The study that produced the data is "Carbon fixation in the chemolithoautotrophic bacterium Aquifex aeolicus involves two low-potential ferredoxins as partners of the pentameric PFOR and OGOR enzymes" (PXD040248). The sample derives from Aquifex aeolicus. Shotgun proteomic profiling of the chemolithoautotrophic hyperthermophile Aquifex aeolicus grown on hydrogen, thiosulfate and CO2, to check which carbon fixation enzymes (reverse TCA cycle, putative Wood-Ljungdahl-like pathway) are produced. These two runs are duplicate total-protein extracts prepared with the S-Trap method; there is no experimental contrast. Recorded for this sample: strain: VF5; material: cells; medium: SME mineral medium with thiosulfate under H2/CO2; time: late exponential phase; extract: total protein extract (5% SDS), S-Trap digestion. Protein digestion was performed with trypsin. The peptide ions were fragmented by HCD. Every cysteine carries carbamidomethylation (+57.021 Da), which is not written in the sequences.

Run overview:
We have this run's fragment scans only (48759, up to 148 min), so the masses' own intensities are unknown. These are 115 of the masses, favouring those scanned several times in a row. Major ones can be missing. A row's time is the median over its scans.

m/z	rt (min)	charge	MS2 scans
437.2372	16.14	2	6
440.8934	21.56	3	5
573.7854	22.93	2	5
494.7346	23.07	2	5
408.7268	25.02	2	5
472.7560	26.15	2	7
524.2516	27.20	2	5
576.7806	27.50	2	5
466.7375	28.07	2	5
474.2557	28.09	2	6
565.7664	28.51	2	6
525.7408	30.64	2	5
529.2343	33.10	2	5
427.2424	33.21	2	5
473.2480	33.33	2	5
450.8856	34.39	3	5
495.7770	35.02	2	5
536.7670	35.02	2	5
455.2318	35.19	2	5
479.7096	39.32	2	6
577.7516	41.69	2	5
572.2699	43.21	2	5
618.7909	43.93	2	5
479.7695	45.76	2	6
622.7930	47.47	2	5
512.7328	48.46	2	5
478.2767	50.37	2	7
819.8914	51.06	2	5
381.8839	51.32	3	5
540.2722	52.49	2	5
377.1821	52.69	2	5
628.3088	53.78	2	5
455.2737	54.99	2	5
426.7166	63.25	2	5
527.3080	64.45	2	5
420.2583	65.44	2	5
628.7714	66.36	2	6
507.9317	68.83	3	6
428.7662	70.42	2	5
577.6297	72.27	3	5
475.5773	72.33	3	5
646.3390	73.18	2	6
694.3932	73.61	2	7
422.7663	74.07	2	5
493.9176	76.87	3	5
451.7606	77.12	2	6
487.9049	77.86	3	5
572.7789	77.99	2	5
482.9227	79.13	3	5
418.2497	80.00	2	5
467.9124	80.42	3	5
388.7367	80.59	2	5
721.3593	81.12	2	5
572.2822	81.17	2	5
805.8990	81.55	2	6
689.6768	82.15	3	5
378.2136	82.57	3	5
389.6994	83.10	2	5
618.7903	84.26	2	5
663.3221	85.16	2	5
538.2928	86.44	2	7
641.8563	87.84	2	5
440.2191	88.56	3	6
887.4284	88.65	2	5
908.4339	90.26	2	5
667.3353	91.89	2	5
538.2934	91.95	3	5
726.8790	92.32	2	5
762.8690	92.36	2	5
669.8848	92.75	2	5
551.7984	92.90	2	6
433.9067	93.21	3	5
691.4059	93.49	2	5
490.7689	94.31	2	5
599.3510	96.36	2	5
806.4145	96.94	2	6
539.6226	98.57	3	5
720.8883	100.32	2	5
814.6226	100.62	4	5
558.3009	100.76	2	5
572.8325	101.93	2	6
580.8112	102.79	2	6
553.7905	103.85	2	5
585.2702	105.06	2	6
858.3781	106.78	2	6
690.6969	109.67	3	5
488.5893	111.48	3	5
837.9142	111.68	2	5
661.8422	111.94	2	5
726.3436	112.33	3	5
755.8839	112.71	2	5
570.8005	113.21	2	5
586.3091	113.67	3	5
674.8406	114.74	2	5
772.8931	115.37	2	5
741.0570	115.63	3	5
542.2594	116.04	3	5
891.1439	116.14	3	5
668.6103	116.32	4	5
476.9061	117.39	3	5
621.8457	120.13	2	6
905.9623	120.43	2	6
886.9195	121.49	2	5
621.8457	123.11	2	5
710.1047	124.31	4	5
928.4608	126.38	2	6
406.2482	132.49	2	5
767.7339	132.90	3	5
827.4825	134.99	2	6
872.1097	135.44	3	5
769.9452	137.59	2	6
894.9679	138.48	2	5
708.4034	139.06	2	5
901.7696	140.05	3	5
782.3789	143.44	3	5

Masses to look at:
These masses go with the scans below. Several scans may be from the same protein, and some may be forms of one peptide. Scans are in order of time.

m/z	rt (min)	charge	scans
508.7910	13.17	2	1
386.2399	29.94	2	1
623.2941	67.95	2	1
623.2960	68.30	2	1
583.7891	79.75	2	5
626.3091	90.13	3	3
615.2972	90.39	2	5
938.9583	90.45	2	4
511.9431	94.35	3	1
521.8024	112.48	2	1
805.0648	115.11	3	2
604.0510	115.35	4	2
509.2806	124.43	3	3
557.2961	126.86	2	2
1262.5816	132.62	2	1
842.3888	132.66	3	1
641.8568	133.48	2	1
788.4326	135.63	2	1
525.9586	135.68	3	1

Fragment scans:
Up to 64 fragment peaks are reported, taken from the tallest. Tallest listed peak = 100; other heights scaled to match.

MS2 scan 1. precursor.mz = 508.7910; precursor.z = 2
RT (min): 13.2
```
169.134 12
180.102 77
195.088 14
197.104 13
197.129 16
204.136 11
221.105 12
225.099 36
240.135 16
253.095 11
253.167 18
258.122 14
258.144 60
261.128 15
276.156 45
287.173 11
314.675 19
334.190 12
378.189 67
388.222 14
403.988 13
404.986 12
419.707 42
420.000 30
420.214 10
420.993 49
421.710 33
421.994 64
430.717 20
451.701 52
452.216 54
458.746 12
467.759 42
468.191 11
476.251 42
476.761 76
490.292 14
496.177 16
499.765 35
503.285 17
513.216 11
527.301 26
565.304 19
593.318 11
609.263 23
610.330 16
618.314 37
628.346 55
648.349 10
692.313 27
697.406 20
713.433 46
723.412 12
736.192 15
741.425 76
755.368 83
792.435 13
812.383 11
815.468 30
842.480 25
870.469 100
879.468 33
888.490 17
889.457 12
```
Top hit: IRQETIEK
Confidence: tentative
From: Molybdopterin synthase catalytic subunit (moaE, O67928), if the peptide is right
Peak labels:
```
169.134 12 = unknown
180.102 77 = unknown
195.088 14 = unknown
197.104 13 = unknown
197.129 16 = unknown
204.136 11 = unknown
221.105 12 = unknown
225.099 36 = unknown
240.135 16 = unknown
253.095 11 = unknown
253.167 18 = b2-NH3
258.122 14 = unknown
258.144 60 = y2-H2O
261.128 15 = unknown
276.156 45 = y2
287.173 11 = unknown
314.675 19 = b5++
334.190 12 = unknown
378.189 67 = unknown
388.222 14 = unknown
403.988 13 = unknown
404.986 12 = unknown
419.707 42 = unknown
420.000 30 = unknown
420.214 10 = unknown
420.993 49 = unknown
421.710 33 = unknown
421.994 64 = unknown
430.717 20 = unknown
451.701 52 = unknown
452.216 54 = unknown
458.746 12 = unknown
467.759 42 = unknown
468.191 11 = unknown
476.251 42 = unknown
476.761 76 = unknown
490.292 14 = y4
496.177 16 = unknown
499.765 35 = unknown
503.285 17 = unknown
513.216 11 = unknown
527.301 26 = b4
565.304 19 = unknown
593.318 11 = unknown
609.263 23 = unknown
610.330 16 = b5-H2O
618.314 37 = unknown
628.346 55 = b5
648.349 10 = unknown
692.313 27 = unknown
697.406 20 = unknown
713.433 46 = a6
723.412 12 = b6-H2O
736.192 15 = unknown
741.425 76 = b6
755.368 83 = unknown
792.435 13 = unknown
812.383 11 = unknown
815.468 30 = unknown
842.480 25 = a7
870.469 100 = b7
879.468 33 = unknown
888.490 17 = unknown
889.457 12 = unknown
```
Another precursor seems to contribute: IM(+15.99)HDENIK, charge 2, m/z 508.25; its peaks: 261.128 [b2], 503.285 [y4], 513.216 [b4], 618.314 [y5], 755.368 [y6]

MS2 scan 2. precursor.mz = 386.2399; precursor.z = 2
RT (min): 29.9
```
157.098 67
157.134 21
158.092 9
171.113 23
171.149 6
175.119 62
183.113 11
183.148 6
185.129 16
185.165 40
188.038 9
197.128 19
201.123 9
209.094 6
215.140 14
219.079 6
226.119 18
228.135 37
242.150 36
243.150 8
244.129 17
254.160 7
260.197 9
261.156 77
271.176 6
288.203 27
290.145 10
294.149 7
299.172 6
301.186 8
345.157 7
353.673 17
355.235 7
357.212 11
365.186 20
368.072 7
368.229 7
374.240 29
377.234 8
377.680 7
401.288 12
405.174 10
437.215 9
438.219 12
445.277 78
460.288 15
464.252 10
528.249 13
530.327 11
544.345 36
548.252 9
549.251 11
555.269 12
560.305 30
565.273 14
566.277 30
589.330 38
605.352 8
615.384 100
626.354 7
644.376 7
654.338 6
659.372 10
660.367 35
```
Top hit: GVAVAINK
Confidence: firm
From: Sulfur oxygenase reductase (sor, O66762)
Peak labels:
```
157.098 67 = b2
157.134 21 = unknown
158.092 9 = unknown
171.113 23 = unknown
171.149 6 = unknown
175.119 62 = unknown
183.113 11 = unknown
183.148 6 = unknown
185.129 16 = unknown
185.165 40 = unknown
188.038 9 = unknown
197.128 19 = unknown
201.123 9 = unknown
209.094 6 = unknown
215.140 14 = unknown
219.079 6 = unknown
226.119 18 = unknown
228.135 37 = b3
242.150 36 = int. AVA
243.150 8 = unknown
244.129 17 = y2-NH3
254.160 7 = unknown
260.197 9 = unknown
261.156 77 = y2
271.176 6 = unknown
288.203 27 = unknown
290.145 10 = unknown
294.149 7 = unknown
299.172 6 = int. AIN
301.186 8 = unknown
345.157 7 = unknown
353.673 17 = unknown
355.235 7 = int. AVAI
357.212 11 = y3-NH3
365.186 20 = unknown
368.072 7 = unknown
368.229 7 = unknown
374.240 29 = y3
377.234 8 = parent-H2O++
377.680 7 = unknown
401.288 12 = unknown
405.174 10 = unknown
437.215 9 = unknown
438.219 12 = unknown
445.277 78 = y4
460.288 15 = unknown
464.252 10 = unknown
528.249 13 = unknown
530.327 11 = unknown
544.345 36 = y5
548.252 9 = unknown
549.251 11 = unknown
555.269 12 = unknown
560.305 30 = unknown
565.273 14 = unknown
566.277 30 = unknown
589.330 38 = unknown
605.352 8 = unknown
615.384 100 = y6
626.354 7 = unknown
644.376 7 = unknown
654.338 6 = unknown
659.372 10 = unknown
660.367 35 = unknown
```

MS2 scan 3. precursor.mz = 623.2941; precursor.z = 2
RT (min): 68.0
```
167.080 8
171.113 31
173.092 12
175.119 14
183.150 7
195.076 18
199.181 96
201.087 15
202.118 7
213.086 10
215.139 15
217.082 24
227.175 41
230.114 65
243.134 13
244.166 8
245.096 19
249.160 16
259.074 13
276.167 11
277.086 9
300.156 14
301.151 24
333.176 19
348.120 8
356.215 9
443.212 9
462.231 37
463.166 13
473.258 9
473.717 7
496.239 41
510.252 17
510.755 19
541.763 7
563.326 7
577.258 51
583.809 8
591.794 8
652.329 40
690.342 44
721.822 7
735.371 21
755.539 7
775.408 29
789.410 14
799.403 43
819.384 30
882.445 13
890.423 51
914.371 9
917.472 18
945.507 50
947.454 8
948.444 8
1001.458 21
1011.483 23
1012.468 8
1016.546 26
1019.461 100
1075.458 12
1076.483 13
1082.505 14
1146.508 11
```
Top hit: VAEM(+15.99)FGVYGEK
Confidence: firm
From: thioredoxin-dependent peroxiredoxin (aq_495, O66785)
Peak labels:
```
167.080 8 = unknown
171.113 31 = b2
173.092 12 = unknown
175.119 14 = unknown
183.150 7 = unknown
195.076 18 = unknown
199.181 96 = unknown
201.087 15 = unknown
202.118 7 = unknown
213.086 10 = unknown
215.139 15 = unknown
217.082 24 = unknown
227.175 41 = unknown
230.114 65 = unknown
243.134 13 = unknown
244.166 8 = unknown
245.096 19 = unknown
249.160 16 = unknown
259.074 13 = unknown
276.167 11 = unknown
277.086 9 = unknown
300.156 14 = b3
301.151 24 = unknown
333.176 19 = y3
348.120 8 = unknown
356.215 9 = unknown
443.212 9 = unknown
462.231 37 = unknown
463.166 13 = unknown
473.258 9 = unknown
473.717 7 = y8++
496.239 41 = y4
510.252 17 = unknown
510.755 19 = unknown
541.763 7 = unknown
563.326 7 = unknown
577.258 51 = unknown
583.809 8 = unknown
591.794 8 = unknown
652.329 40 = y6
690.342 44 = unknown
721.822 7 = unknown
735.371 21 = unknown
755.539 7 = unknown
775.408 29 = unknown
789.410 14 = unknown
799.403 43 = y7
819.384 30 = unknown
882.445 13 = unknown
890.423 51 = unknown
914.371 9 = unknown
917.472 18 = unknown
945.507 50 = unknown
947.454 8 = unknown
948.444 8 = unknown
1001.458 21 = unknown
1011.483 23 = unknown
1012.468 8 = unknown
1016.546 26 = unknown
1019.461 100 = unknown
1075.458 12 = y9
1076.483 13 = unknown
1082.505 14 = unknown
1146.508 11 = y10
```

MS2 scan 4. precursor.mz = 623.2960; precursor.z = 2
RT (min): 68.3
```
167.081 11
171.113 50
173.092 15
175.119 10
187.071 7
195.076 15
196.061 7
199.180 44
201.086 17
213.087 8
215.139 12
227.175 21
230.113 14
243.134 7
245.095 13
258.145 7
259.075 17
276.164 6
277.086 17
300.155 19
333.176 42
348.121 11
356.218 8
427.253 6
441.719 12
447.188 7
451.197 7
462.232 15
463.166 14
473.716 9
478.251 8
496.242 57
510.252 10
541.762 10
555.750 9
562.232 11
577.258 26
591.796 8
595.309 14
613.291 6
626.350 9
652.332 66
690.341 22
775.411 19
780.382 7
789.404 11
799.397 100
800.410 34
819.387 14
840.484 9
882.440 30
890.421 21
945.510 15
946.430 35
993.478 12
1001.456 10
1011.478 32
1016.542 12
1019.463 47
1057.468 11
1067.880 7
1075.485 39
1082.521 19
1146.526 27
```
Same precursor as scan 3 and at about the same time. The peaks in common include scan 3's b2, b3, y3, y4, y6, y7, y8++ and y10.
Top hit: VAEM(+15.99)FGVYGEK
Confidence: firm
From: thioredoxin-dependent peroxiredoxin (aq_495, O66785)
Peak labels:
```
167.081 11 = unknown
171.113 50 = b2
173.092 15 = unknown
175.119 10 = unknown
187.071 7 = unknown
195.076 15 = unknown
196.061 7 = unknown
199.180 44 = unknown
201.086 17 = unknown
213.087 8 = unknown
215.139 12 = unknown
227.175 21 = unknown
230.113 14 = unknown
243.134 7 = unknown
245.095 13 = unknown
258.145 7 = y2-H2O
259.075 17 = unknown
276.164 6 = unknown
277.086 17 = unknown
300.155 19 = b3
333.176 42 = y3
348.121 11 = int. AEM(+15.99)
356.218 8 = unknown
427.253 6 = unknown
441.719 12 = y8-CH4SO++
447.188 7 = b4
451.197 7 = unknown
462.232 15 = unknown
463.166 14 = unknown
473.716 9 = y8++
478.251 8 = unknown
496.242 57 = y4
510.252 10 = unknown
541.762 10 = unknown
555.750 9 = unknown
562.232 11 = unknown
577.258 26 = unknown
591.796 8 = unknown
595.309 14 = y5
613.291 6 = unknown
626.350 9 = unknown
652.332 66 = y6
690.341 22 = unknown
775.411 19 = unknown
780.382 7 = unknown
789.404 11 = unknown
799.397 100 = y7
800.410 34 = unknown
819.387 14 = unknown
840.484 9 = unknown
882.440 30 = y8-CH4SO
890.421 21 = unknown
945.510 15 = unknown
946.430 35 = y8
993.478 12 = unknown
1001.456 10 = unknown
1011.478 32 = y9-CH4SO
1016.542 12 = unknown
1019.463 47 = unknown
1057.468 11 = y9-H2O
1067.880 7 = unknown
1075.485 39 = y9
1082.521 19 = y10-CH4SO
1146.526 27 = y10
```

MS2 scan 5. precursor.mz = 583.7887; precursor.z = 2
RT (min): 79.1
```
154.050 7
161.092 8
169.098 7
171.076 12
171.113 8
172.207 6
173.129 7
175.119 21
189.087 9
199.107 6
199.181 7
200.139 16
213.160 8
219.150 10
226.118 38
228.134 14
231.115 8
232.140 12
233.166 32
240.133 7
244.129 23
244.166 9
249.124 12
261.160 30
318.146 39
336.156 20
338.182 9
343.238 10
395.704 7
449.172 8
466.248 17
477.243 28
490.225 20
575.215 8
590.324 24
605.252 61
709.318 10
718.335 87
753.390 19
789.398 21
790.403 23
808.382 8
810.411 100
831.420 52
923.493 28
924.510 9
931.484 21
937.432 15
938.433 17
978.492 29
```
Top hit: STFLIDEEGR
Confidence: firm
From: thioredoxin-dependent peroxiredoxin (aq_495, O66785)
Peak labels:
```
154.050 7 = unknown
161.092 8 = a2
169.098 7 = unknown
171.076 12 = b2-H2O
171.113 8 = unknown
172.207 6 = unknown
173.129 7 = unknown
175.119 21 = y1
189.087 9 = b2
199.107 6 = unknown
199.181 7 = unknown
200.139 16 = unknown
213.160 8 = unknown
219.150 10 = unknown
226.118 38 = unknown
228.134 14 = unknown
231.115 8 = unknown
232.140 12 = y2
233.166 32 = unknown
240.133 7 = unknown
244.129 23 = unknown
244.166 9 = unknown
249.124 12 = unknown
261.160 30 = unknown
318.146 39 = b3-H2O
336.156 20 = b3
338.182 9 = unknown
343.238 10 = unknown
395.704 7 = unknown
449.172 8 = unknown
466.248 17 = unknown
477.243 28 = unknown
490.225 20 = y4
575.215 8 = unknown
590.324 24 = unknown
605.252 61 = y5
709.318 10 = unknown
718.335 87 = y6
753.390 19 = unknown
789.398 21 = unknown
790.403 23 = unknown
808.382 8 = unknown
810.411 100 = unknown
831.420 52 = y7
923.493 28 = unknown
924.510 9 = unknown
931.484 21 = unknown
937.432 15 = unknown
938.433 17 = unknown
978.492 29 = y8
```

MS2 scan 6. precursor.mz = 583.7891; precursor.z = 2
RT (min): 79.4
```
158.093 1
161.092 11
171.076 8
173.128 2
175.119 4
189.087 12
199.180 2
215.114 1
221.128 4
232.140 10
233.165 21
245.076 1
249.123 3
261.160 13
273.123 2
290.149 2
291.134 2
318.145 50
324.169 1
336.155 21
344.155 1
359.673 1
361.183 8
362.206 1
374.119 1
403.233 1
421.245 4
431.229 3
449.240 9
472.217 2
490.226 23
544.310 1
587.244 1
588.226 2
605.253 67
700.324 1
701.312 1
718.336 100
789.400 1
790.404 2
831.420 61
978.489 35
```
The same precursor as scan 5 and at about the same time. The peaks in common include scan 5's b3, y1, y2, y4, y5, y6, y7 and y8.
Top hit: STFLIDEEGR
Confidence: firm
From: thioredoxin-dependent peroxiredoxin (aq_495, O66785)
Peak labels:
```
158.093 1 = y1-NH3
161.092 11 = a2
171.076 8 = b2-H2O
173.128 2 = unknown
175.119 4 = y1
189.087 12 = b2
199.180 2 = unknown
215.114 1 = y2-NH3
221.128 4 = int. TF-CO
232.140 10 = y2
233.165 21 = int. FL-CO
245.076 1 = int. DE
249.123 3 = int. TF
261.160 13 = int. FL
273.123 2 = unknown
290.149 2 = unknown
291.134 2 = unknown
318.145 50 = b3-H2O
324.169 1 = unknown
336.155 21 = b3
344.155 1 = y3-NH3
359.673 1 = y6++
361.183 8 = y3
362.206 1 = int. TFL
374.119 1 = int. DEE
403.233 1 = unknown
421.245 4 = a4
431.229 3 = b4-H2O
449.240 9 = b4
472.217 2 = y4-H2O
490.226 23 = y4
544.310 1 = b5-H2O
587.244 1 = y5-H2O
588.226 2 = y5-NH3
605.253 67 = y5
700.324 1 = y6-H2O
701.312 1 = y6-NH3
718.336 100 = y6
789.400 1 = unknown
790.404 2 = unknown
831.420 61 = y7
978.489 35 = y8
```

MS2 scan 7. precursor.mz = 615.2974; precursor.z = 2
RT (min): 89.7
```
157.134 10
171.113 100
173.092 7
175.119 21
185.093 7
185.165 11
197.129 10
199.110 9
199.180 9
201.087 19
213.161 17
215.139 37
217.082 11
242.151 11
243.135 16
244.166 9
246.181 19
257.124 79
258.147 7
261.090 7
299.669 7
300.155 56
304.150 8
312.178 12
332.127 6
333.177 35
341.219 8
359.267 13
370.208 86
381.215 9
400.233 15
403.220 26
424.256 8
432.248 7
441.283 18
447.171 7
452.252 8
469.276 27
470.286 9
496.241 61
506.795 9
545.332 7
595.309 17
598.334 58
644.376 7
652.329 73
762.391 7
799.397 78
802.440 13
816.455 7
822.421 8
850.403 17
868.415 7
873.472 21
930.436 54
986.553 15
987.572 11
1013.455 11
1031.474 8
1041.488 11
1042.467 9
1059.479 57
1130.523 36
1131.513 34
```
Compared with scan 3, the neutral mass is about 15.99 Da lighter. Recurring here: that scan's b2, b3, y3, y4, y6 and y7. Shifted by that mass: scan 3's y9 to 1059.479, y10 to 1130.523.
Top hit: VAEMFGVYGEK
Confidence: firm
From: thioredoxin-dependent peroxiredoxin (aq_495, O66785)
Peak labels:
```
157.134 10 = unknown
171.113 100 = b2
173.092 7 = int. AE-CO
175.119 21 = unknown
185.093 7 = unknown
185.165 11 = unknown
197.129 10 = unknown
199.110 9 = unknown
199.180 9 = unknown
201.087 19 = int. AE
213.161 17 = unknown
215.139 37 = unknown
217.082 11 = unknown
242.151 11 = unknown
243.135 16 = unknown
244.166 9 = unknown
246.181 19 = unknown
257.124 79 = unknown
258.147 7 = y2-H2O
261.090 7 = int. EM
299.669 7 = unknown
300.155 56 = b3
304.150 8 = unknown
312.178 12 = unknown
332.127 6 = int. AEM
333.177 35 = y3
341.219 8 = unknown
359.267 13 = unknown
370.208 86 = unknown
381.215 9 = unknown
400.233 15 = unknown
403.220 26 = unknown
424.256 8 = unknown
432.248 7 = unknown
441.283 18 = unknown
447.171 7 = unknown
452.252 8 = unknown
469.276 27 = unknown
470.286 9 = unknown
496.241 61 = y4
506.795 9 = unknown
545.332 7 = unknown
595.309 17 = y5
598.334 58 = unknown
644.376 7 = unknown
652.329 73 = y6
762.391 7 = unknown
799.397 78 = y7
802.440 13 = unknown
816.455 7 = unknown
822.421 8 = unknown
850.403 17 = unknown
868.415 7 = unknown
873.472 21 = unknown
930.436 54 = y8
986.553 15 = unknown
987.572 11 = unknown
1013.455 11 = unknown
1031.474 8 = unknown
1041.488 11 = unknown
1042.467 9 = unknown
1059.479 57 = y9
1130.523 36 = y10
1131.513 34 = unknown
```

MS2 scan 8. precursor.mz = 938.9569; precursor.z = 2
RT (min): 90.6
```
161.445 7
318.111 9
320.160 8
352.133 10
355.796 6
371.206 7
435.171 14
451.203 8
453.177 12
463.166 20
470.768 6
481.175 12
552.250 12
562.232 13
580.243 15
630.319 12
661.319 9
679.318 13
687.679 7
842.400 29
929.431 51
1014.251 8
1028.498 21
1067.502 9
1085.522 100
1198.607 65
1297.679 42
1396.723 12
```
Top hit: EMGYVVIGVSPDSTASHK
Confidence: firm
From: thioredoxin-dependent peroxiredoxin (aq_495, O66785)
Peak labels:
```
161.445 7 = unknown
318.111 9 = b3
320.160 8 = int. GYV
352.133 10 = int. MGY
355.796 6 = unknown
371.206 7 = y3
435.171 14 = unknown
451.203 8 = int. MGYV
453.177 12 = a4
463.166 20 = b4-H2O
470.768 6 = unknown
481.175 12 = b4
552.250 12 = a5
562.232 13 = b5-H2O
580.243 15 = b5
630.319 12 = y6
661.319 9 = unknown
679.318 13 = b6
687.679 7 = unknown
842.400 29 = y8
929.431 51 = y9
1014.251 8 = unknown
1028.498 21 = y10
1067.502 9 = y11-H2O
1085.522 100 = y11
1198.607 65 = y12
1297.679 42 = y13
1396.723 12 = unknown
```

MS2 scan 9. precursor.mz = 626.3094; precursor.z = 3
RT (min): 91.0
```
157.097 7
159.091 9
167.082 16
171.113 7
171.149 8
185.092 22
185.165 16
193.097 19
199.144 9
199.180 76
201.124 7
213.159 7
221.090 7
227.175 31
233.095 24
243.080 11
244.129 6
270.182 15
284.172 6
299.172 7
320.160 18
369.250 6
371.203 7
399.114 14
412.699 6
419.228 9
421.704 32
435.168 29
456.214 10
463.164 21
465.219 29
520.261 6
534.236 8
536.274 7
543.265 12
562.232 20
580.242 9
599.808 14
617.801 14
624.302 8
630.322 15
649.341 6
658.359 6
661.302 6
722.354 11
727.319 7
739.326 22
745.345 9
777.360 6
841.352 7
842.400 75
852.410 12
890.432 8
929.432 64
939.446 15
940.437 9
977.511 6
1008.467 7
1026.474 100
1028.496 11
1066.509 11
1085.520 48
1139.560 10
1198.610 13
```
The same neutral mass as scan 8, in a different charge state and at about the same time. Recurring here: that scan's b5, y3, y6, y8, y9, y10, y11 and y12.
Top hit: EMGYVVIGVSPDSTASHK
Confidence: firm
From: thioredoxin-dependent peroxiredoxin (aq_495, O66785)
Peak labels:
```
157.097 7 = int. GV
159.091 9 = unknown
167.082 16 = int. SP-H2O
171.113 7 = int. IG
171.149 8 = int. VV-CO
185.092 22 = int. SP
185.165 16 = int. VI-CO
193.097 19 = int. GY-CO
199.144 9 = int. VV
199.180 76 = unknown
201.124 7 = unknown
213.159 7 = int. VI
221.090 7 = int. GY
227.175 31 = unknown
233.095 24 = a2
243.080 11 = b2-H2O
244.129 6 = int. GVS
270.182 15 = int. VIG
284.172 6 = y2
299.172 7 = unknown
320.160 18 = int. GYV
369.250 6 = int. VVIG
371.203 7 = y3
399.114 14 = unknown
412.699 6 = y8-H2O++
419.228 9 = int. GYVV
421.704 32 = y8++
435.168 29 = unknown
456.214 10 = y9-H2O++
463.164 21 = b4-H2O
465.219 29 = y9++
520.261 6 = unknown
534.236 8 = unknown
536.274 7 = unknown
543.265 12 = y11++
562.232 20 = b5-H2O
580.242 9 = b5
599.808 14 = y12++
617.801 14 = unknown
624.302 8 = unknown
630.322 15 = y6
649.341 6 = y13++
658.359 6 = unknown
661.302 6 = b6-H2O
722.354 11 = unknown
727.319 7 = unknown
739.326 22 = unknown
745.345 9 = y7
777.360 6 = unknown
841.352 7 = unknown
842.400 75 = y8
852.410 12 = unknown
890.432 8 = unknown
929.432 64 = y9
939.446 15 = unknown
940.437 9 = unknown
977.511 6 = unknown
1008.467 7 = unknown
1026.474 100 = unknown
1028.496 11 = y10
1066.509 11 = unknown
1085.520 48 = y11
1139.560 10 = unknown
1198.610 13 = y12
```

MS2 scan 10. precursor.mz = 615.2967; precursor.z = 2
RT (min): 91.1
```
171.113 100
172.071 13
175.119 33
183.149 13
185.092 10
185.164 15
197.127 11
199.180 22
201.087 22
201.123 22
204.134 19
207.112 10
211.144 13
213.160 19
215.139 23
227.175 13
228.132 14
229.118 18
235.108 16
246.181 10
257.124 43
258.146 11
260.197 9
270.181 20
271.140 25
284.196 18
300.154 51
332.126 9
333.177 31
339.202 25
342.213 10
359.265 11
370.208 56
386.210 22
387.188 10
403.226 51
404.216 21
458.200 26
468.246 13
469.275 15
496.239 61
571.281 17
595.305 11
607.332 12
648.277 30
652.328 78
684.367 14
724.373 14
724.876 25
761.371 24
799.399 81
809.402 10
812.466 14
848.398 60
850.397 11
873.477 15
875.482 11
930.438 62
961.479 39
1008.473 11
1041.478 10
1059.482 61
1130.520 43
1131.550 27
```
Same precursor as scan 7. The peaks in common include that scan's y3, y4, y5, y6, y7, y8, y9 and y10.
Top hit: VAEMFGVYGEK
Confidence: firm
From: thioredoxin-dependent peroxiredoxin (aq_495, O66785)
Peak labels:
```
171.113 100 = b2
172.071 13 = unknown
175.119 33 = unknown
183.149 13 = unknown
185.092 10 = unknown
185.164 15 = unknown
197.127 11 = unknown
199.180 22 = unknown
201.087 22 = unknown
201.123 22 = unknown
204.134 19 = unknown
207.112 10 = unknown
211.144 13 = unknown
213.160 19 = unknown
215.139 23 = unknown
227.175 13 = unknown
228.132 14 = unknown
229.118 18 = unknown
235.108 16 = unknown
246.181 10 = unknown
257.124 43 = unknown
258.146 11 = y2-H2O
260.197 9 = unknown
270.181 20 = unknown
271.140 25 = unknown
284.196 18 = unknown
300.154 51 = b3
332.126 9 = int. AEM
333.177 31 = y3
339.202 25 = unknown
342.213 10 = unknown
359.265 11 = unknown
370.208 56 = unknown
386.210 22 = unknown
387.188 10 = unknown
403.226 51 = unknown
404.216 21 = unknown
458.200 26 = unknown
468.246 13 = unknown
469.275 15 = unknown
496.239 61 = y4
571.281 17 = unknown
595.305 11 = y5
607.332 12 = unknown
648.277 30 = unknown
652.328 78 = y6
684.367 14 = unknown
724.373 14 = unknown
724.876 25 = unknown
761.371 24 = unknown
799.399 81 = y7
809.402 10 = unknown
812.466 14 = unknown
848.398 60 = unknown
850.397 11 = unknown
873.477 15 = unknown
875.482 11 = unknown
930.438 62 = y8
961.479 39 = unknown
1008.473 11 = unknown
1041.478 10 = y9-H2O
1059.482 61 = y9
1130.520 43 = y10
1131.550 27 = unknown
```
Another precursor seems to contribute: VGILSIGEEEGK, charge 2, m/z 615.83; its peaks: 204.134 [y2], 270.181 [b3], 761.371 [y7], 848.398 [y8], 961.479 [y9]

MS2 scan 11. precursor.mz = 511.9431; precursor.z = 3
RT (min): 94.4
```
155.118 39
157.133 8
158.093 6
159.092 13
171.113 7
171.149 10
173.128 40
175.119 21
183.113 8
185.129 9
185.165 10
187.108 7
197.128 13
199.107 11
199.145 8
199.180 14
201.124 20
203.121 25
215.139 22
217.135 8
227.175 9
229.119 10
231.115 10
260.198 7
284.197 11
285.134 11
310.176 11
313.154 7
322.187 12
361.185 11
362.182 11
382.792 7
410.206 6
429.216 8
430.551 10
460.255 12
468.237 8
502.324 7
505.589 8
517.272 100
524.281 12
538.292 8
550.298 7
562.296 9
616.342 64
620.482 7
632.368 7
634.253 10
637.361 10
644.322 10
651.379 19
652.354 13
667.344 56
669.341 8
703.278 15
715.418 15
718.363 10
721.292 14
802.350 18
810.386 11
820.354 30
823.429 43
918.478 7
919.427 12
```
Top hit: no confident match
Seems to contain ions of: FHEGYSVVVGVGER, charge 3, m/z 512.26; its peaks: 175.119 [y1], 285.134 [b2], 361.185 [y3], 460.255 [y4], 517.272 [y5], 616.342 [y6], 721.292 [b6], 919.427 [b8]

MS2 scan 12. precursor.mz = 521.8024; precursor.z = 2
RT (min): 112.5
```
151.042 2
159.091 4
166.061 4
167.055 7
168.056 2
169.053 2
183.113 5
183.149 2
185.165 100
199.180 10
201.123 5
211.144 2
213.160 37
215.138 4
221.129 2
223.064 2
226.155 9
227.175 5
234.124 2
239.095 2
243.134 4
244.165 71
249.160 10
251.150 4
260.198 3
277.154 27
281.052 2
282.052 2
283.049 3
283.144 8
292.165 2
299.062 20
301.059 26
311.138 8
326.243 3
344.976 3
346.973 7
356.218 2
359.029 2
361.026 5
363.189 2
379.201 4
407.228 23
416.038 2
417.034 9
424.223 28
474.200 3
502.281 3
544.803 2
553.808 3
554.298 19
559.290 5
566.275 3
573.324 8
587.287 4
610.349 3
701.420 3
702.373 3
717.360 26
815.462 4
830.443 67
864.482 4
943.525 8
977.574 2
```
Top hit: VILYFYPK
Confidence: firm
From: thioredoxin-dependent peroxiredoxin (aq_495, O66785)
Peak labels:
```
151.042 2 = unknown
159.091 4 = unknown
166.061 4 = unknown
167.055 7 = unknown
168.056 2 = unknown
169.053 2 = unknown
183.113 5 = unknown
183.149 2 = unknown
185.165 100 = a2
199.180 10 = int. IL-CO
201.123 5 = unknown
211.144 2 = unknown
213.160 37 = b2
215.138 4 = unknown
221.129 2 = unknown
223.064 2 = unknown
226.155 9 = y2-H2O
227.175 5 = int. IL
234.124 2 = unknown
239.095 2 = unknown
243.134 4 = unknown
244.165 71 = y2
249.160 10 = int. LY-CO
251.150 4 = unknown
260.198 3 = unknown
277.154 27 = int. LY
281.052 2 = unknown
282.052 2 = unknown
283.049 3 = unknown
283.144 8 = int. YF-CO
292.165 2 = unknown
299.062 20 = unknown
301.059 26 = unknown
311.138 8 = int. YF
326.243 3 = b3
344.976 3 = unknown
346.973 7 = unknown
356.218 2 = unknown
359.029 2 = unknown
361.026 5 = unknown
363.189 2 = unknown
379.201 4 = unknown
407.228 23 = y3
416.038 2 = unknown
417.034 9 = unknown
424.223 28 = int. LYF
474.200 3 = int. YFY
502.281 3 = unknown
544.803 2 = unknown
553.808 3 = unknown
554.298 19 = y4
559.290 5 = unknown
566.275 3 = unknown
573.324 8 = unknown
587.287 4 = int. LYFY
610.349 3 = unknown
701.420 3 = unknown
702.373 3 = unknown
717.360 26 = y5
815.462 4 = unknown
830.443 67 = y6
864.482 4 = unknown
943.525 8 = y7
977.574 2 = unknown
```

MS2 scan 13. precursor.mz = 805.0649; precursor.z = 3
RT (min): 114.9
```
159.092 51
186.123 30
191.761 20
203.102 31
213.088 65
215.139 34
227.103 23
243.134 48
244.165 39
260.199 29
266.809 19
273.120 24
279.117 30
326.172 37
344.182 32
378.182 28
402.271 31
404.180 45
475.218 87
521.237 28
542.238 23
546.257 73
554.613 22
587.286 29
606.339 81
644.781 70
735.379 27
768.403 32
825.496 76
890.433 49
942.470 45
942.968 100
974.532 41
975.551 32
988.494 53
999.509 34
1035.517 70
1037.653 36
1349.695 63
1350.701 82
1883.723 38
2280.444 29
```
Top hit: ETIWGEYGKPEFQLEPAGHPK
Confidence: good
From: Sulfur oxygenase reductase (sor, O66762)
Peak labels:
```
159.092 51 = Imm-W
186.123 30 = unknown
191.761 20 = unknown
203.102 31 = a2
213.088 65 = b2-H2O
215.139 34 = unknown
227.103 23 = unknown
243.134 48 = unknown
244.165 39 = y2
260.199 29 = unknown
266.809 19 = unknown
273.120 24 = unknown
279.117 30 = unknown
326.172 37 = b3-H2O
344.182 32 = b3
378.182 28 = unknown
402.271 31 = unknown
404.180 45 = unknown
475.218 87 = unknown
521.237 28 = unknown
542.238 23 = unknown
546.257 73 = unknown
554.613 22 = unknown
587.286 29 = b5
606.339 81 = y6
644.781 70 = unknown
735.379 27 = y7
768.403 32 = unknown
825.496 76 = unknown
890.433 49 = unknown
942.470 45 = y17++
942.968 100 = y17++ M+1
974.532 41 = unknown
975.551 32 = unknown
988.494 53 = b17++
999.509 34 = unknown
1035.517 70 = y18++
1037.653 36 = unknown
1349.695 63 = y12
1350.701 82 = y12 M+1
1883.723 38 = unknown
2280.444 29 = unknown
```

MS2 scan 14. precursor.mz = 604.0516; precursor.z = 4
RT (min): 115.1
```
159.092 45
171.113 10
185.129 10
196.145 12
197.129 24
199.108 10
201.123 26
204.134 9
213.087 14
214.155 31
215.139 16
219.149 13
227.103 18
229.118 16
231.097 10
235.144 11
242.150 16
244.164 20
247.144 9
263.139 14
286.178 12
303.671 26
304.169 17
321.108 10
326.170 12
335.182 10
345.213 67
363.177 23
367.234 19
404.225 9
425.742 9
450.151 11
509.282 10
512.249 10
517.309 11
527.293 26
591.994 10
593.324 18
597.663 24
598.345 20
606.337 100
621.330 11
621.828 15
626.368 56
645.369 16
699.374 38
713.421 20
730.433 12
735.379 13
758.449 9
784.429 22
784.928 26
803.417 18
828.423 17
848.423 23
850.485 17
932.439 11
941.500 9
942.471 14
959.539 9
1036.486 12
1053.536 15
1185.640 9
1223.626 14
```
The same neutral mass as scan 13, in a different charge state and at about the same time. Shared peaks include that scan's y2, y6, y7 and y17++.
Top hit: ETIWGEYGKPEFQLEPAGHPK
Confidence: good
From: Sulfur oxygenase reductase (sor, O66762)
Peak labels:
```
159.092 45 = Imm-W
171.113 10 = unknown
185.129 10 = unknown
196.145 12 = unknown
197.129 24 = unknown
199.108 10 = unknown
201.123 26 = unknown
204.134 9 = unknown
213.087 14 = b2-H2O
214.155 31 = unknown
215.139 16 = unknown
219.149 13 = unknown
227.103 18 = unknown
229.118 16 = unknown
231.097 10 = b2
235.144 11 = unknown
242.150 16 = unknown
244.164 20 = y2
247.144 9 = unknown
263.139 14 = unknown
286.178 12 = unknown
303.671 26 = y6++
304.169 17 = unknown
321.108 10 = unknown
326.170 12 = b3-H2O
335.182 10 = unknown
345.213 67 = unknown
363.177 23 = int. PAGH
367.234 19 = unknown
404.225 9 = unknown
425.742 9 = unknown
450.151 11 = unknown
509.282 10 = y5
512.249 10 = b4-H2O
517.309 11 = unknown
527.293 26 = unknown
591.994 10 = unknown
593.324 18 = unknown
597.663 24 = unknown
598.345 20 = unknown
606.337 100 = y6
621.330 11 = unknown
621.828 15 = unknown
626.368 56 = unknown
645.369 16 = unknown
699.374 38 = unknown
713.421 20 = unknown
730.433 12 = unknown
735.379 13 = y7
758.449 9 = unknown
784.429 22 = unknown
784.928 26 = unknown
803.417 18 = unknown
828.423 17 = unknown
848.423 23 = unknown
850.485 17 = unknown
932.439 11 = unknown
941.500 9 = unknown
942.471 14 = y17++
959.539 9 = unknown
1036.486 12 = unknown
1053.536 15 = unknown
1185.640 9 = unknown
1223.626 14 = unknown
```

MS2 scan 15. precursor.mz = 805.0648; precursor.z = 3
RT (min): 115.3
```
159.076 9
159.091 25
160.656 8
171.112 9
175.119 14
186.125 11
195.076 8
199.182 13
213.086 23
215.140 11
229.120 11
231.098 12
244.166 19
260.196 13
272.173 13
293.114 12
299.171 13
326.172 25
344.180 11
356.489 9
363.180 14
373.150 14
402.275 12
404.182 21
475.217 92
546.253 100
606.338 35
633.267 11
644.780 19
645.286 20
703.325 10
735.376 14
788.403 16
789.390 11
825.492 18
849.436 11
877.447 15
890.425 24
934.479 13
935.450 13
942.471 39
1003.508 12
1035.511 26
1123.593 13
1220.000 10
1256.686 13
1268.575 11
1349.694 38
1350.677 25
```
The same precursor as scan 13 and at about the same time. Recurring here: scan 13's b3, y2, y6, y7, y12, y17++ and y18++.
Top hit: ETIWGEYGKPEFQLEPAGHPK
Confidence: good
From: Sulfur oxygenase reductase (sor, O66762)
Peak labels:
```
159.076 9 = unknown
159.091 25 = Imm-W
160.656 8 = unknown
171.112 9 = unknown
175.119 14 = unknown
186.125 11 = unknown
195.076 8 = unknown
199.182 13 = unknown
213.086 23 = b2-H2O
215.140 11 = unknown
229.120 11 = unknown
231.098 12 = b2
244.166 19 = y2
260.196 13 = unknown
272.173 13 = unknown
293.114 12 = unknown
299.171 13 = unknown
326.172 25 = b3-H2O
344.180 11 = b3
356.489 9 = unknown
363.180 14 = int. PAGH
373.150 14 = int. WGE
402.275 12 = unknown
404.182 21 = unknown
475.217 92 = unknown
546.253 100 = unknown
606.338 35 = y6
633.267 11 = unknown
644.780 19 = unknown
645.286 20 = unknown
703.325 10 = unknown
735.376 14 = y7
788.403 16 = unknown
789.390 11 = unknown
825.492 18 = unknown
849.436 11 = y15++
877.447 15 = unknown
890.425 24 = unknown
934.479 13 = unknown
935.450 13 = unknown
942.471 39 = y17++
1003.508 12 = unknown
1035.511 26 = y18++
1123.593 13 = y10
1220.000 10 = unknown
1256.686 13 = unknown
1268.575 11 = unknown
1349.694 38 = y12
1350.677 25 = unknown
```

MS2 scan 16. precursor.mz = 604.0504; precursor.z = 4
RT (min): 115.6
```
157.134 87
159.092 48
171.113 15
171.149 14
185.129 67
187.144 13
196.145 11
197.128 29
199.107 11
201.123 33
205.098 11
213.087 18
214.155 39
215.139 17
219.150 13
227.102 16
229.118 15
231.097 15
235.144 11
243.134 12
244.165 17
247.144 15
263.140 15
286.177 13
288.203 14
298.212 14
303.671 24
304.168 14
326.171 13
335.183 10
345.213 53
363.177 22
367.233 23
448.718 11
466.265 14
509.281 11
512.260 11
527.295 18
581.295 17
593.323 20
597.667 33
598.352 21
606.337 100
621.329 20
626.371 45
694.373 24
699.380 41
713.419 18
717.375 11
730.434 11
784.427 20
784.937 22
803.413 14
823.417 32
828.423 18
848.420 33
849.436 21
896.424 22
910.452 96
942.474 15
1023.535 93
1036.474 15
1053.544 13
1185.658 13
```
The same neutral mass as scan 15, in a different charge state and at about the same time. Shared peaks include that scan's b2, y2, y6, y15++ and y17++.
Top hit: ETIWGEYGKPEFQLEPAGHPK
Confidence: good
From: Sulfur oxygenase reductase (sor, O66762)
Peak labels:
```
157.134 87 = unknown
159.092 48 = Imm-W
171.113 15 = unknown
171.149 14 = unknown
185.129 67 = unknown
187.144 13 = unknown
196.145 11 = unknown
197.128 29 = unknown
199.107 11 = unknown
201.123 33 = unknown
205.098 11 = unknown
213.087 18 = b2-H2O
214.155 39 = unknown
215.139 17 = unknown
219.150 13 = unknown
227.102 16 = unknown
229.118 15 = unknown
231.097 15 = b2
235.144 11 = unknown
243.134 12 = unknown
244.165 17 = y2
247.144 15 = unknown
263.140 15 = unknown
286.177 13 = unknown
288.203 14 = unknown
298.212 14 = unknown
303.671 24 = y6++
304.168 14 = unknown
326.171 13 = b3-H2O
335.183 10 = unknown
345.213 53 = unknown
363.177 22 = unknown
367.233 23 = unknown
448.718 11 = unknown
466.265 14 = unknown
509.281 11 = y5
512.260 11 = unknown
527.295 18 = unknown
581.295 17 = unknown
593.323 20 = unknown
597.667 33 = unknown
598.352 21 = unknown
606.337 100 = y6
621.329 20 = unknown
626.371 45 = unknown
694.373 24 = unknown
699.380 41 = unknown
713.419 18 = unknown
717.375 11 = unknown
730.434 11 = unknown
784.427 20 = unknown
784.937 22 = unknown
803.413 14 = unknown
823.417 32 = unknown
828.423 18 = unknown
848.420 33 = unknown
849.436 21 = y15++
896.424 22 = unknown
910.452 96 = unknown
942.474 15 = y17++
1023.535 93 = unknown
1036.474 15 = unknown
1053.544 13 = unknown
1185.658 13 = unknown
```

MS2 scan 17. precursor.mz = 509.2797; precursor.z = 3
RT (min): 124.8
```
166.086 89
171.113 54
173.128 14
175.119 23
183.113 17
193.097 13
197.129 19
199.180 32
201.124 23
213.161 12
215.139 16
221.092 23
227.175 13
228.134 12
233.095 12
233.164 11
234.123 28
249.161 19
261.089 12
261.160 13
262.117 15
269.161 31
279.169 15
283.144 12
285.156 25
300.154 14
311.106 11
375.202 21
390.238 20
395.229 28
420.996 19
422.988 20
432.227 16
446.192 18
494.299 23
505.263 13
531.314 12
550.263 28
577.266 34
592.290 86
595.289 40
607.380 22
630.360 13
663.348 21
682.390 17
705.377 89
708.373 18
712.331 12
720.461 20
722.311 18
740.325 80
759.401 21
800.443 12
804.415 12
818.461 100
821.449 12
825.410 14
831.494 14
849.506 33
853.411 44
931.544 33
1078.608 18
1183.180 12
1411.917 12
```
Top hit: YGLNFILLSDKDK
Confidence: firm
From: thioredoxin-dependent peroxiredoxin (aq_495, O66785)
Peak labels:
```
166.086 89 = unknown
171.113 54 = unknown
173.128 14 = unknown
175.119 23 = unknown
183.113 17 = unknown
193.097 13 = a2
197.129 19 = unknown
199.180 32 = unknown
201.124 23 = unknown
213.161 12 = unknown
215.139 16 = unknown
221.092 23 = b2
227.175 13 = unknown
228.134 12 = unknown
233.095 12 = unknown
233.164 11 = unknown
234.123 28 = unknown
249.161 19 = unknown
261.089 12 = unknown
261.160 13 = unknown
262.117 15 = unknown
269.161 31 = unknown
279.169 15 = unknown
283.144 12 = unknown
285.156 25 = int. GLN
300.154 14 = unknown
311.106 11 = unknown
375.202 21 = int. LNF
390.238 20 = y3
395.229 28 = unknown
420.996 19 = unknown
422.988 20 = unknown
432.227 16 = int. GLNF
446.192 18 = unknown
494.299 23 = unknown
505.263 13 = y4
531.314 12 = unknown
550.263 28 = unknown
577.266 34 = b5-H2O
592.290 86 = y5
595.289 40 = b5
607.380 22 = unknown
630.360 13 = unknown
663.348 21 = unknown
682.390 17 = unknown
705.377 89 = y6
708.373 18 = b6
712.331 12 = unknown
720.461 20 = unknown
722.311 18 = unknown
740.325 80 = unknown
759.401 21 = unknown
800.443 12 = y7-H2O
804.415 12 = b7-NH3
818.461 100 = y7
821.449 12 = b7
825.410 14 = unknown
831.494 14 = unknown
849.506 33 = unknown
853.411 44 = unknown
931.544 33 = y8
1078.608 18 = y9
1183.180 12 = unknown
1411.917 12 = unknown
```

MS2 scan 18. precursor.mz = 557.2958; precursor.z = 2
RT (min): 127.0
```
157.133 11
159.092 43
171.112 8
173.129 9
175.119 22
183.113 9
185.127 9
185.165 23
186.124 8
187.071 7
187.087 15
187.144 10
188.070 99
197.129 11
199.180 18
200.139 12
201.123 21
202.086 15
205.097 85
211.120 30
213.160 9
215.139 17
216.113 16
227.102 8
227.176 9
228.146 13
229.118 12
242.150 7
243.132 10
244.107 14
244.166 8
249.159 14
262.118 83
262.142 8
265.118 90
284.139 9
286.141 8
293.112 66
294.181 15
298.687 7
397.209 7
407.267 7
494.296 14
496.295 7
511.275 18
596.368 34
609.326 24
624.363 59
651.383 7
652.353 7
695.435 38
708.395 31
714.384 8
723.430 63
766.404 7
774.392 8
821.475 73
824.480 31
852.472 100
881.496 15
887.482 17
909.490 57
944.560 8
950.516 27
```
Top hit: YELVDSLFK
Confidence: firm
From: Oligopeptide transport system permease (oppC, O67478)
Peak labels:
```
157.133 11 = unknown
159.092 43 = unknown
171.112 8 = unknown
173.129 9 = unknown
175.119 22 = unknown
183.113 9 = unknown
185.127 9 = unknown
185.165 23 = unknown
186.124 8 = unknown
187.071 7 = unknown
187.087 15 = unknown
187.144 10 = unknown
188.070 99 = unknown
197.129 11 = unknown
199.180 18 = unknown
200.139 12 = unknown
201.123 21 = unknown
202.086 15 = unknown
205.097 85 = unknown
211.120 30 = unknown
213.160 9 = unknown
215.139 17 = unknown
216.113 16 = unknown
227.102 8 = unknown
227.176 9 = unknown
228.146 13 = unknown
229.118 12 = unknown
242.150 7 = unknown
243.132 10 = unknown
244.107 14 = unknown
244.166 8 = unknown
249.159 14 = unknown
262.118 83 = unknown
262.142 8 = unknown
265.118 90 = a2
284.139 9 = unknown
286.141 8 = unknown
293.112 66 = b2
294.181 15 = y2
298.687 7 = unknown
397.209 7 = unknown
407.267 7 = y3
494.296 14 = y4
496.295 7 = unknown
511.275 18 = unknown
596.368 34 = unknown
609.326 24 = y5
624.363 59 = unknown
651.383 7 = unknown
652.353 7 = unknown
695.435 38 = unknown
708.395 31 = y6
714.384 8 = unknown
723.430 63 = unknown
766.404 7 = unknown
774.392 8 = unknown
821.475 73 = y7
824.480 31 = unknown
852.472 100 = unknown
881.496 15 = unknown
887.482 17 = unknown
909.490 57 = unknown
944.560 8 = unknown
950.516 27 = y8
```

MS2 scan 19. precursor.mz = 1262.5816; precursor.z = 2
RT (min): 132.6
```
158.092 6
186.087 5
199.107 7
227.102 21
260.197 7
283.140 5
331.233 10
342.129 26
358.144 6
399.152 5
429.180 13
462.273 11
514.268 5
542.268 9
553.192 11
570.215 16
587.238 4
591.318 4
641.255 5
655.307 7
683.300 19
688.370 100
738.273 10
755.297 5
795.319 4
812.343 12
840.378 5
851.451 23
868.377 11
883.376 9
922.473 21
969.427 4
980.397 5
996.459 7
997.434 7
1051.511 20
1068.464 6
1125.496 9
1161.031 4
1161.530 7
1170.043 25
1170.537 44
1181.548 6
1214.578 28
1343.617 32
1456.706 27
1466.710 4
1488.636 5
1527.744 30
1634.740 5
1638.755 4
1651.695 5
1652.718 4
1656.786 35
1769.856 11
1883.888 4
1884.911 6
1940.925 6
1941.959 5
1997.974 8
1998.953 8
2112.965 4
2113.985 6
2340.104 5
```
Top hit: NAPEDGGNIEALEYEAYPEMAIK
Confidence: firm
From: Molybdopterin synthase catalytic subunit (moaE, O67928)
Peak labels:
```
158.092 6 = a2
186.087 5 = b2
199.107 7 = int. PE-CO
227.102 21 = int. PE
260.197 7 = y2
283.140 5 = b3
331.233 10 = y3
342.129 26 = int. PED
358.144 6 = int. PEM
399.152 5 = int. PEDG
429.180 13 = int. PEMA
462.273 11 = y4
514.268 5 = unknown
542.268 9 = int. PEMAI
553.192 11 = unknown
570.215 16 = int. PEDGGN
587.238 4 = unknown
591.318 4 = y5
641.255 5 = b7
655.307 7 = unknown
683.300 19 = unknown
688.370 100 = y6
738.273 10 = b8-NH3
755.297 5 = b8
795.319 4 = unknown
812.343 12 = unknown
840.378 5 = unknown
851.451 23 = unknown
868.377 11 = b9
883.376 9 = unknown
922.473 21 = y8
969.427 4 = a10
980.397 5 = b10-NH3
996.459 7 = unknown
997.434 7 = b10
1051.511 20 = y9
1068.464 6 = b11
1125.496 9 = unknown
1161.031 4 = y21-H2O++
1161.530 7 = y21-NH3++
1170.043 25 = y21++
1170.537 44 = y21++ M+1
1181.548 6 = b12
1214.578 28 = y10
1343.617 32 = y11
1456.706 27 = y12
1466.710 4 = unknown
1488.636 5 = unknown
1527.744 30 = y13
1634.740 5 = unknown
1638.755 4 = y14-H2O
1651.695 5 = unknown
1652.718 4 = unknown
1656.786 35 = y14
1769.856 11 = y15
1883.888 4 = y16
1884.911 6 = unknown
1940.925 6 = y17
1941.959 5 = unknown
1997.974 8 = y18
1998.953 8 = unknown
2112.965 4 = y19
2113.985 6 = y19 M+1
2340.104 5 = unknown
```

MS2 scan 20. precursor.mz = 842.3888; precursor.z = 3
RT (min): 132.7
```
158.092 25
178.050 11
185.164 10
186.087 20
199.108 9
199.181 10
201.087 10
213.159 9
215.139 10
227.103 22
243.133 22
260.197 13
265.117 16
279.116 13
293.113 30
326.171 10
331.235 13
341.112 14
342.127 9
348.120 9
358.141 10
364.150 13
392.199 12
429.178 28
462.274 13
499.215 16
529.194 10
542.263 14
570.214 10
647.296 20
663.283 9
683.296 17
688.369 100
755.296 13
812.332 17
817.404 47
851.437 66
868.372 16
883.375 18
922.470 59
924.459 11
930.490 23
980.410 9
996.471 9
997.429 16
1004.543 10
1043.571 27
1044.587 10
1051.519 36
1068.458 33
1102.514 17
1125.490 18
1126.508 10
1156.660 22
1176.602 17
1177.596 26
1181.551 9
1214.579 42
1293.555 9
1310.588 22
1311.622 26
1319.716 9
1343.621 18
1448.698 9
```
Top hit: NAPEDGGNIEALEYEAYPEMAIK selected as M+1
Confidence: firm
From: Molybdopterin synthase catalytic subunit (moaE, O67928)
Peak labels:
```
158.092 25 = a2
178.050 11 = unknown
185.164 10 = unknown
186.087 20 = b2
199.108 9 = int. PE-CO
199.181 10 = unknown
201.087 10 = int. EA
213.159 9 = unknown
215.139 10 = int. IE-CO
227.103 22 = int. PE
243.133 22 = int. IE
260.197 13 = y2
265.117 16 = int. EY-CO
279.116 13 = unknown
293.113 30 = int. EY
326.171 10 = unknown
331.235 13 = y3
341.112 14 = unknown
342.127 9 = int. PED
348.120 9 = unknown
358.141 10 = int. PEM
364.150 13 = int. YEA
392.199 12 = unknown
429.178 28 = int. PEMA
462.274 13 = y4
499.215 16 = unknown
529.194 10 = unknown
542.263 14 = int. PEMAI
570.214 10 = int. PEDGGN
647.296 20 = unknown
663.283 9 = unknown
683.296 17 = unknown
688.369 100 = y6
755.296 13 = b8
812.332 17 = unknown
817.404 47 = unknown
851.437 66 = y7
868.372 16 = b9
883.375 18 = unknown
922.470 59 = y8
924.459 11 = unknown
930.490 23 = unknown
980.410 9 = unknown
996.471 9 = unknown
997.429 16 = b10
1004.543 10 = unknown
1043.571 27 = unknown
1044.587 10 = unknown
1051.519 36 = y9
1068.458 33 = b11
1102.514 17 = unknown
1125.490 18 = unknown
1126.508 10 = unknown
1156.660 22 = unknown
1176.602 17 = unknown
1177.596 26 = unknown
1181.551 9 = b12
1214.579 42 = y10
1293.555 9 = b13-NH3
1310.588 22 = b13
1311.622 26 = unknown
1319.716 9 = unknown
1343.621 18 = y11
1448.698 9 = unknown
```

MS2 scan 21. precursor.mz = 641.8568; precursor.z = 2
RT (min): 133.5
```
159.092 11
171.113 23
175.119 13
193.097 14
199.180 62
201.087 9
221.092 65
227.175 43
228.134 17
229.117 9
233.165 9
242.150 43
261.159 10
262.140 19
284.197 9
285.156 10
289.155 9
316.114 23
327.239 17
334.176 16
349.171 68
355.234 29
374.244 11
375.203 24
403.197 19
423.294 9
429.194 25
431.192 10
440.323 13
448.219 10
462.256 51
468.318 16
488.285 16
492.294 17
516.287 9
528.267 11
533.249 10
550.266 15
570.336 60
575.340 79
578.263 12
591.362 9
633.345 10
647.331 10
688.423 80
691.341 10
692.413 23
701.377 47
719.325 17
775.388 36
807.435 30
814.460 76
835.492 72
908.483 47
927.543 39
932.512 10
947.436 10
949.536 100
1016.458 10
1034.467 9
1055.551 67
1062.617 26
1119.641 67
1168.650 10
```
Relative to scan 17, this peptide measures about 243.12 Da lighter. Shared peaks include scan 17's b2. Moved by the same mass: that scan's y4 to 262.140 (y2 here), y5 to 349.171 (y3 here), y6 to 462.256 (y4 here), y7 to 575.340 (y5 here), y8 to 688.423 (y6 here).
Top hit: YGLNFILLSDK
Confidence: firm
From: thioredoxin-dependent peroxiredoxin (aq_495, O66785)
Peak labels:
```
159.092 11 = unknown
171.113 23 = int. GL
175.119 13 = unknown
193.097 14 = a2
199.180 62 = int. IL-CO
201.087 9 = unknown
221.092 65 = b2
227.175 43 = int. IL
228.134 17 = int. LN
229.117 9 = unknown
233.165 9 = int. FI-CO
242.150 43 = unknown
261.159 10 = int. FI
262.140 19 = y2
284.197 9 = unknown
285.156 10 = int. GLN
289.155 9 = unknown
316.114 23 = unknown
327.239 17 = unknown
334.176 16 = b3
349.171 68 = y3
355.234 29 = unknown
374.244 11 = int. FIL
375.203 24 = int. LNF
403.197 19 = unknown
423.294 9 = unknown
429.194 25 = unknown
431.192 10 = b4-NH3
440.323 13 = unknown
448.219 10 = b4
462.256 51 = y4
468.318 16 = unknown
488.285 16 = int. LNFI
492.294 17 = unknown
516.287 9 = unknown
528.267 11 = unknown
533.249 10 = unknown
550.266 15 = unknown
570.336 60 = unknown
575.340 79 = y5
578.263 12 = b5-NH3
591.362 9 = unknown
633.345 10 = parent-NH3++
647.331 10 = unknown
688.423 80 = y6
691.341 10 = b6-NH3
692.413 23 = unknown
701.377 47 = unknown
719.325 17 = unknown
775.388 36 = unknown
807.435 30 = unknown
814.460 76 = unknown
835.492 72 = y7
908.483 47 = unknown
927.543 39 = unknown
932.512 10 = y8-NH3
947.436 10 = unknown
949.536 100 = y8
1016.458 10 = unknown
1034.467 9 = unknown
1055.551 67 = unknown
1062.617 26 = y9
1119.641 67 = y10
1168.650 10 = unknown
```

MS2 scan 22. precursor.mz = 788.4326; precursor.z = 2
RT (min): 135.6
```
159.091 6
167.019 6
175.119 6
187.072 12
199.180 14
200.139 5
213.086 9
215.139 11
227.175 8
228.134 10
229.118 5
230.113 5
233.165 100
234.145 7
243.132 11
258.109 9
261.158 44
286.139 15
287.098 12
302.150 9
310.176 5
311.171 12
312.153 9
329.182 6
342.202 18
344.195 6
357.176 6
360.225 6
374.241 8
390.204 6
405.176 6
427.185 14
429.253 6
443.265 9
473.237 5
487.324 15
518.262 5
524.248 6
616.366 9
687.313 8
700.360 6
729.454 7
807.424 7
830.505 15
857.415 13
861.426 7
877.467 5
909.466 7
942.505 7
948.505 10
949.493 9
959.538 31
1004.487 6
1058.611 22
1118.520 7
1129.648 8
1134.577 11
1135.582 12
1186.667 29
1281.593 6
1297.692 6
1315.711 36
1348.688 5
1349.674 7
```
Top hit: FIEGAVETLELLNK
Confidence: firm
From: Sulfur oxygenase reductase (sor, O66762)
Peak labels:
```
159.091 6 = unknown
167.019 6 = unknown
175.119 6 = unknown
187.072 12 = int. EG
199.180 14 = int. LL-CO
200.139 5 = int. LN-CO
213.086 9 = unknown
215.139 11 = int. TL
227.175 8 = int. LL
228.134 10 = int. LN
229.118 5 = int. VE
230.113 5 = unknown
233.165 100 = a2
234.145 7 = unknown
243.132 11 = int. IE
258.109 9 = int. EGA
261.158 44 = b2
286.139 15 = unknown
287.098 12 = unknown
302.150 9 = unknown
310.176 5 = unknown
311.171 12 = unknown
312.153 9 = unknown
329.182 6 = unknown
342.202 18 = unknown
344.195 6 = unknown
357.176 6 = int. EGAV
360.225 6 = unknown
374.241 8 = y3
390.204 6 = b3
405.176 6 = unknown
427.185 14 = unknown
429.253 6 = unknown
443.265 9 = unknown
473.237 5 = unknown
487.324 15 = y4
518.262 5 = b5
524.248 6 = unknown
616.366 9 = y5
687.313 8 = unknown
700.360 6 = unknown
729.454 7 = y6
807.424 7 = unknown
830.505 15 = y7
857.415 13 = unknown
861.426 7 = unknown
877.467 5 = unknown
909.466 7 = unknown
942.505 7 = b9-H2O
948.505 10 = unknown
949.493 9 = unknown
959.538 31 = y8
1004.487 6 = unknown
1058.611 22 = y9
1118.520 7 = unknown
1129.648 8 = y10
1134.577 11 = unknown
1135.582 12 = unknown
1186.667 29 = y11
1281.593 6 = unknown
1297.692 6 = b12-H2O
1315.711 36 = b12
1348.688 5 = unknown
1349.674 7 = unknown
```
Another precursor seems to contribute: TQNTIPDVDVYNFGLYGEYR, charge 3, m/z 788.71; its peaks: 175.119 [y1], 230.113 [b2], 524.248 [y4], 687.313 [y5], 857.415 [y7], 1004.487 [y8], 1281.593 [y10]

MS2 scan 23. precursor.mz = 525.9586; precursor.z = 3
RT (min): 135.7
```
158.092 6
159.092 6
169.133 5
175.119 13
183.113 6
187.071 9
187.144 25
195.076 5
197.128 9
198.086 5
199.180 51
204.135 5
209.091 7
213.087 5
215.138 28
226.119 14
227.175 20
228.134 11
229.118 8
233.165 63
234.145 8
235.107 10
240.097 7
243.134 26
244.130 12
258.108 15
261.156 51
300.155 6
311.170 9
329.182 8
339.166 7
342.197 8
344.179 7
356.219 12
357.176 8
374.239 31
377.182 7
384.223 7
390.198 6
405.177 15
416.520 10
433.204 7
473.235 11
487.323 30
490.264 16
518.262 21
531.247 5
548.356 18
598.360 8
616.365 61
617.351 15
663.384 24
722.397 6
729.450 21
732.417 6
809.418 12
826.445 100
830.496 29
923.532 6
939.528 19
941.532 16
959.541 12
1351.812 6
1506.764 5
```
Same neutral mass as scan 22, at another charge and at about the same time. The peaks in common include scan 22's b3, b5, y3, y4, y5, y6, y7 and y8.
Top hit: FIEGAVETLELLNK
Confidence: firm
From: Sulfur oxygenase reductase (sor, O66762)
Peak labels:
```
158.092 6 = unknown
159.092 6 = unknown
169.133 5 = unknown
175.119 13 = unknown
183.113 6 = unknown
187.071 9 = unknown
187.144 25 = unknown
195.076 5 = unknown
197.128 9 = unknown
198.086 5 = unknown
199.180 51 = unknown
204.135 5 = unknown
209.091 7 = unknown
213.087 5 = unknown
215.138 28 = unknown
226.119 14 = unknown
227.175 20 = unknown
228.134 11 = int. GAV
229.118 8 = unknown
233.165 63 = a2
234.145 8 = unknown
235.107 10 = unknown
240.097 7 = int. EGA-H2O
243.134 26 = unknown
244.130 12 = y2-NH3
258.108 15 = int. EGA
261.156 51 = b2
300.155 6 = int. IEG
311.170 9 = unknown
329.182 8 = unknown
339.166 7 = unknown
342.197 8 = unknown
344.179 7 = int. ETL
356.219 12 = y6-H2O++
357.176 8 = int. EGAV
374.239 31 = y3
377.182 7 = unknown
384.223 7 = unknown
390.198 6 = b3
405.177 15 = unknown
416.520 10 = unknown
433.204 7 = unknown
473.235 11 = unknown
487.323 30 = y4
490.264 16 = a5
518.262 21 = b5
531.247 5 = unknown
548.356 18 = unknown
598.360 8 = y5-H2O
616.365 61 = y5
617.351 15 = unknown
663.384 24 = unknown
722.397 6 = unknown
729.450 21 = y6
732.417 6 = unknown
809.418 12 = unknown
826.445 100 = unknown
830.496 29 = y7
923.532 6 = unknown
939.528 19 = unknown
941.532 16 = y8-H2O
959.541 12 = y8
1351.812 6 = unknown
1506.764 5 = unknown
```

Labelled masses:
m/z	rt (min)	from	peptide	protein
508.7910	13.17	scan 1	IRQETIEK (only a guess)	moaE, if the peptide is right
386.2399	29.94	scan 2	GVAVAINK	sor
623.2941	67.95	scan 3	VAEM(+15.99)FGVYGEK	thioredoxin-dependent peroxiredoxin (O66785)
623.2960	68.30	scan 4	VAEM(+15.99)FGVYGEK	thioredoxin-dependent peroxiredoxin (O66785)
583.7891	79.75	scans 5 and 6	STFLIDEEGR	thioredoxin-dependent peroxiredoxin (O66785)
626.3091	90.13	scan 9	EMGYVVIGVSPDSTASHK	thioredoxin-dependent peroxiredoxin (O66785)
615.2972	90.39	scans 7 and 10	VAEMFGVYGEK	thioredoxin-dependent peroxiredoxin (O66785)
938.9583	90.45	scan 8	EMGYVVIGVSPDSTASHK	thioredoxin-dependent peroxiredoxin (O66785)
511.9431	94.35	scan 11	unlabelled	-
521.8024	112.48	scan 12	VILYFYPK	thioredoxin-dependent peroxiredoxin (O66785)
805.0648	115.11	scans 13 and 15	ETIWGEYGKPEFQLEPAGHPK	sor
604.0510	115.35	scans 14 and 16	ETIWGEYGKPEFQLEPAGHPK	sor
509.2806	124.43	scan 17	YGLNFILLSDKDK	thioredoxin-dependent peroxiredoxin (O66785)
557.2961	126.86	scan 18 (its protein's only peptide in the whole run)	YELVDSLFK	oppC (rests on one peptide)
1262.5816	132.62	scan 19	NAPEDGGNIEALEYEAYPEMAIK	moaE
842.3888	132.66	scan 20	NAPEDGGNIEALEYEAYPEMAIK selected as M+1	moaE
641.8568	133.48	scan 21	YGLNFILLSDK	thioredoxin-dependent peroxiredoxin (O66785)
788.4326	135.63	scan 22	FIEGAVETLELLNK	sor
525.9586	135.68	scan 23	FIEGAVETLELLNK	sor

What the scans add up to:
- Scans 2, 13, 14, 15, 16, 22 and 23: 3 peptides of Sulfur oxygenase reductase (sor, O66762). These scans cover residues 8-15, 195-208 and 253-273 of its 333 residues.
- Scans 3, 4, 5, 6, 7, 8, 9, 10, 12, 17 and 21: 6 peptides of thioredoxin-dependent peroxiredoxin (aq_495, O66785). These scans cover residues 35-42, 64-81, 87-99, 101-111 and 124-133 of its 161 residues.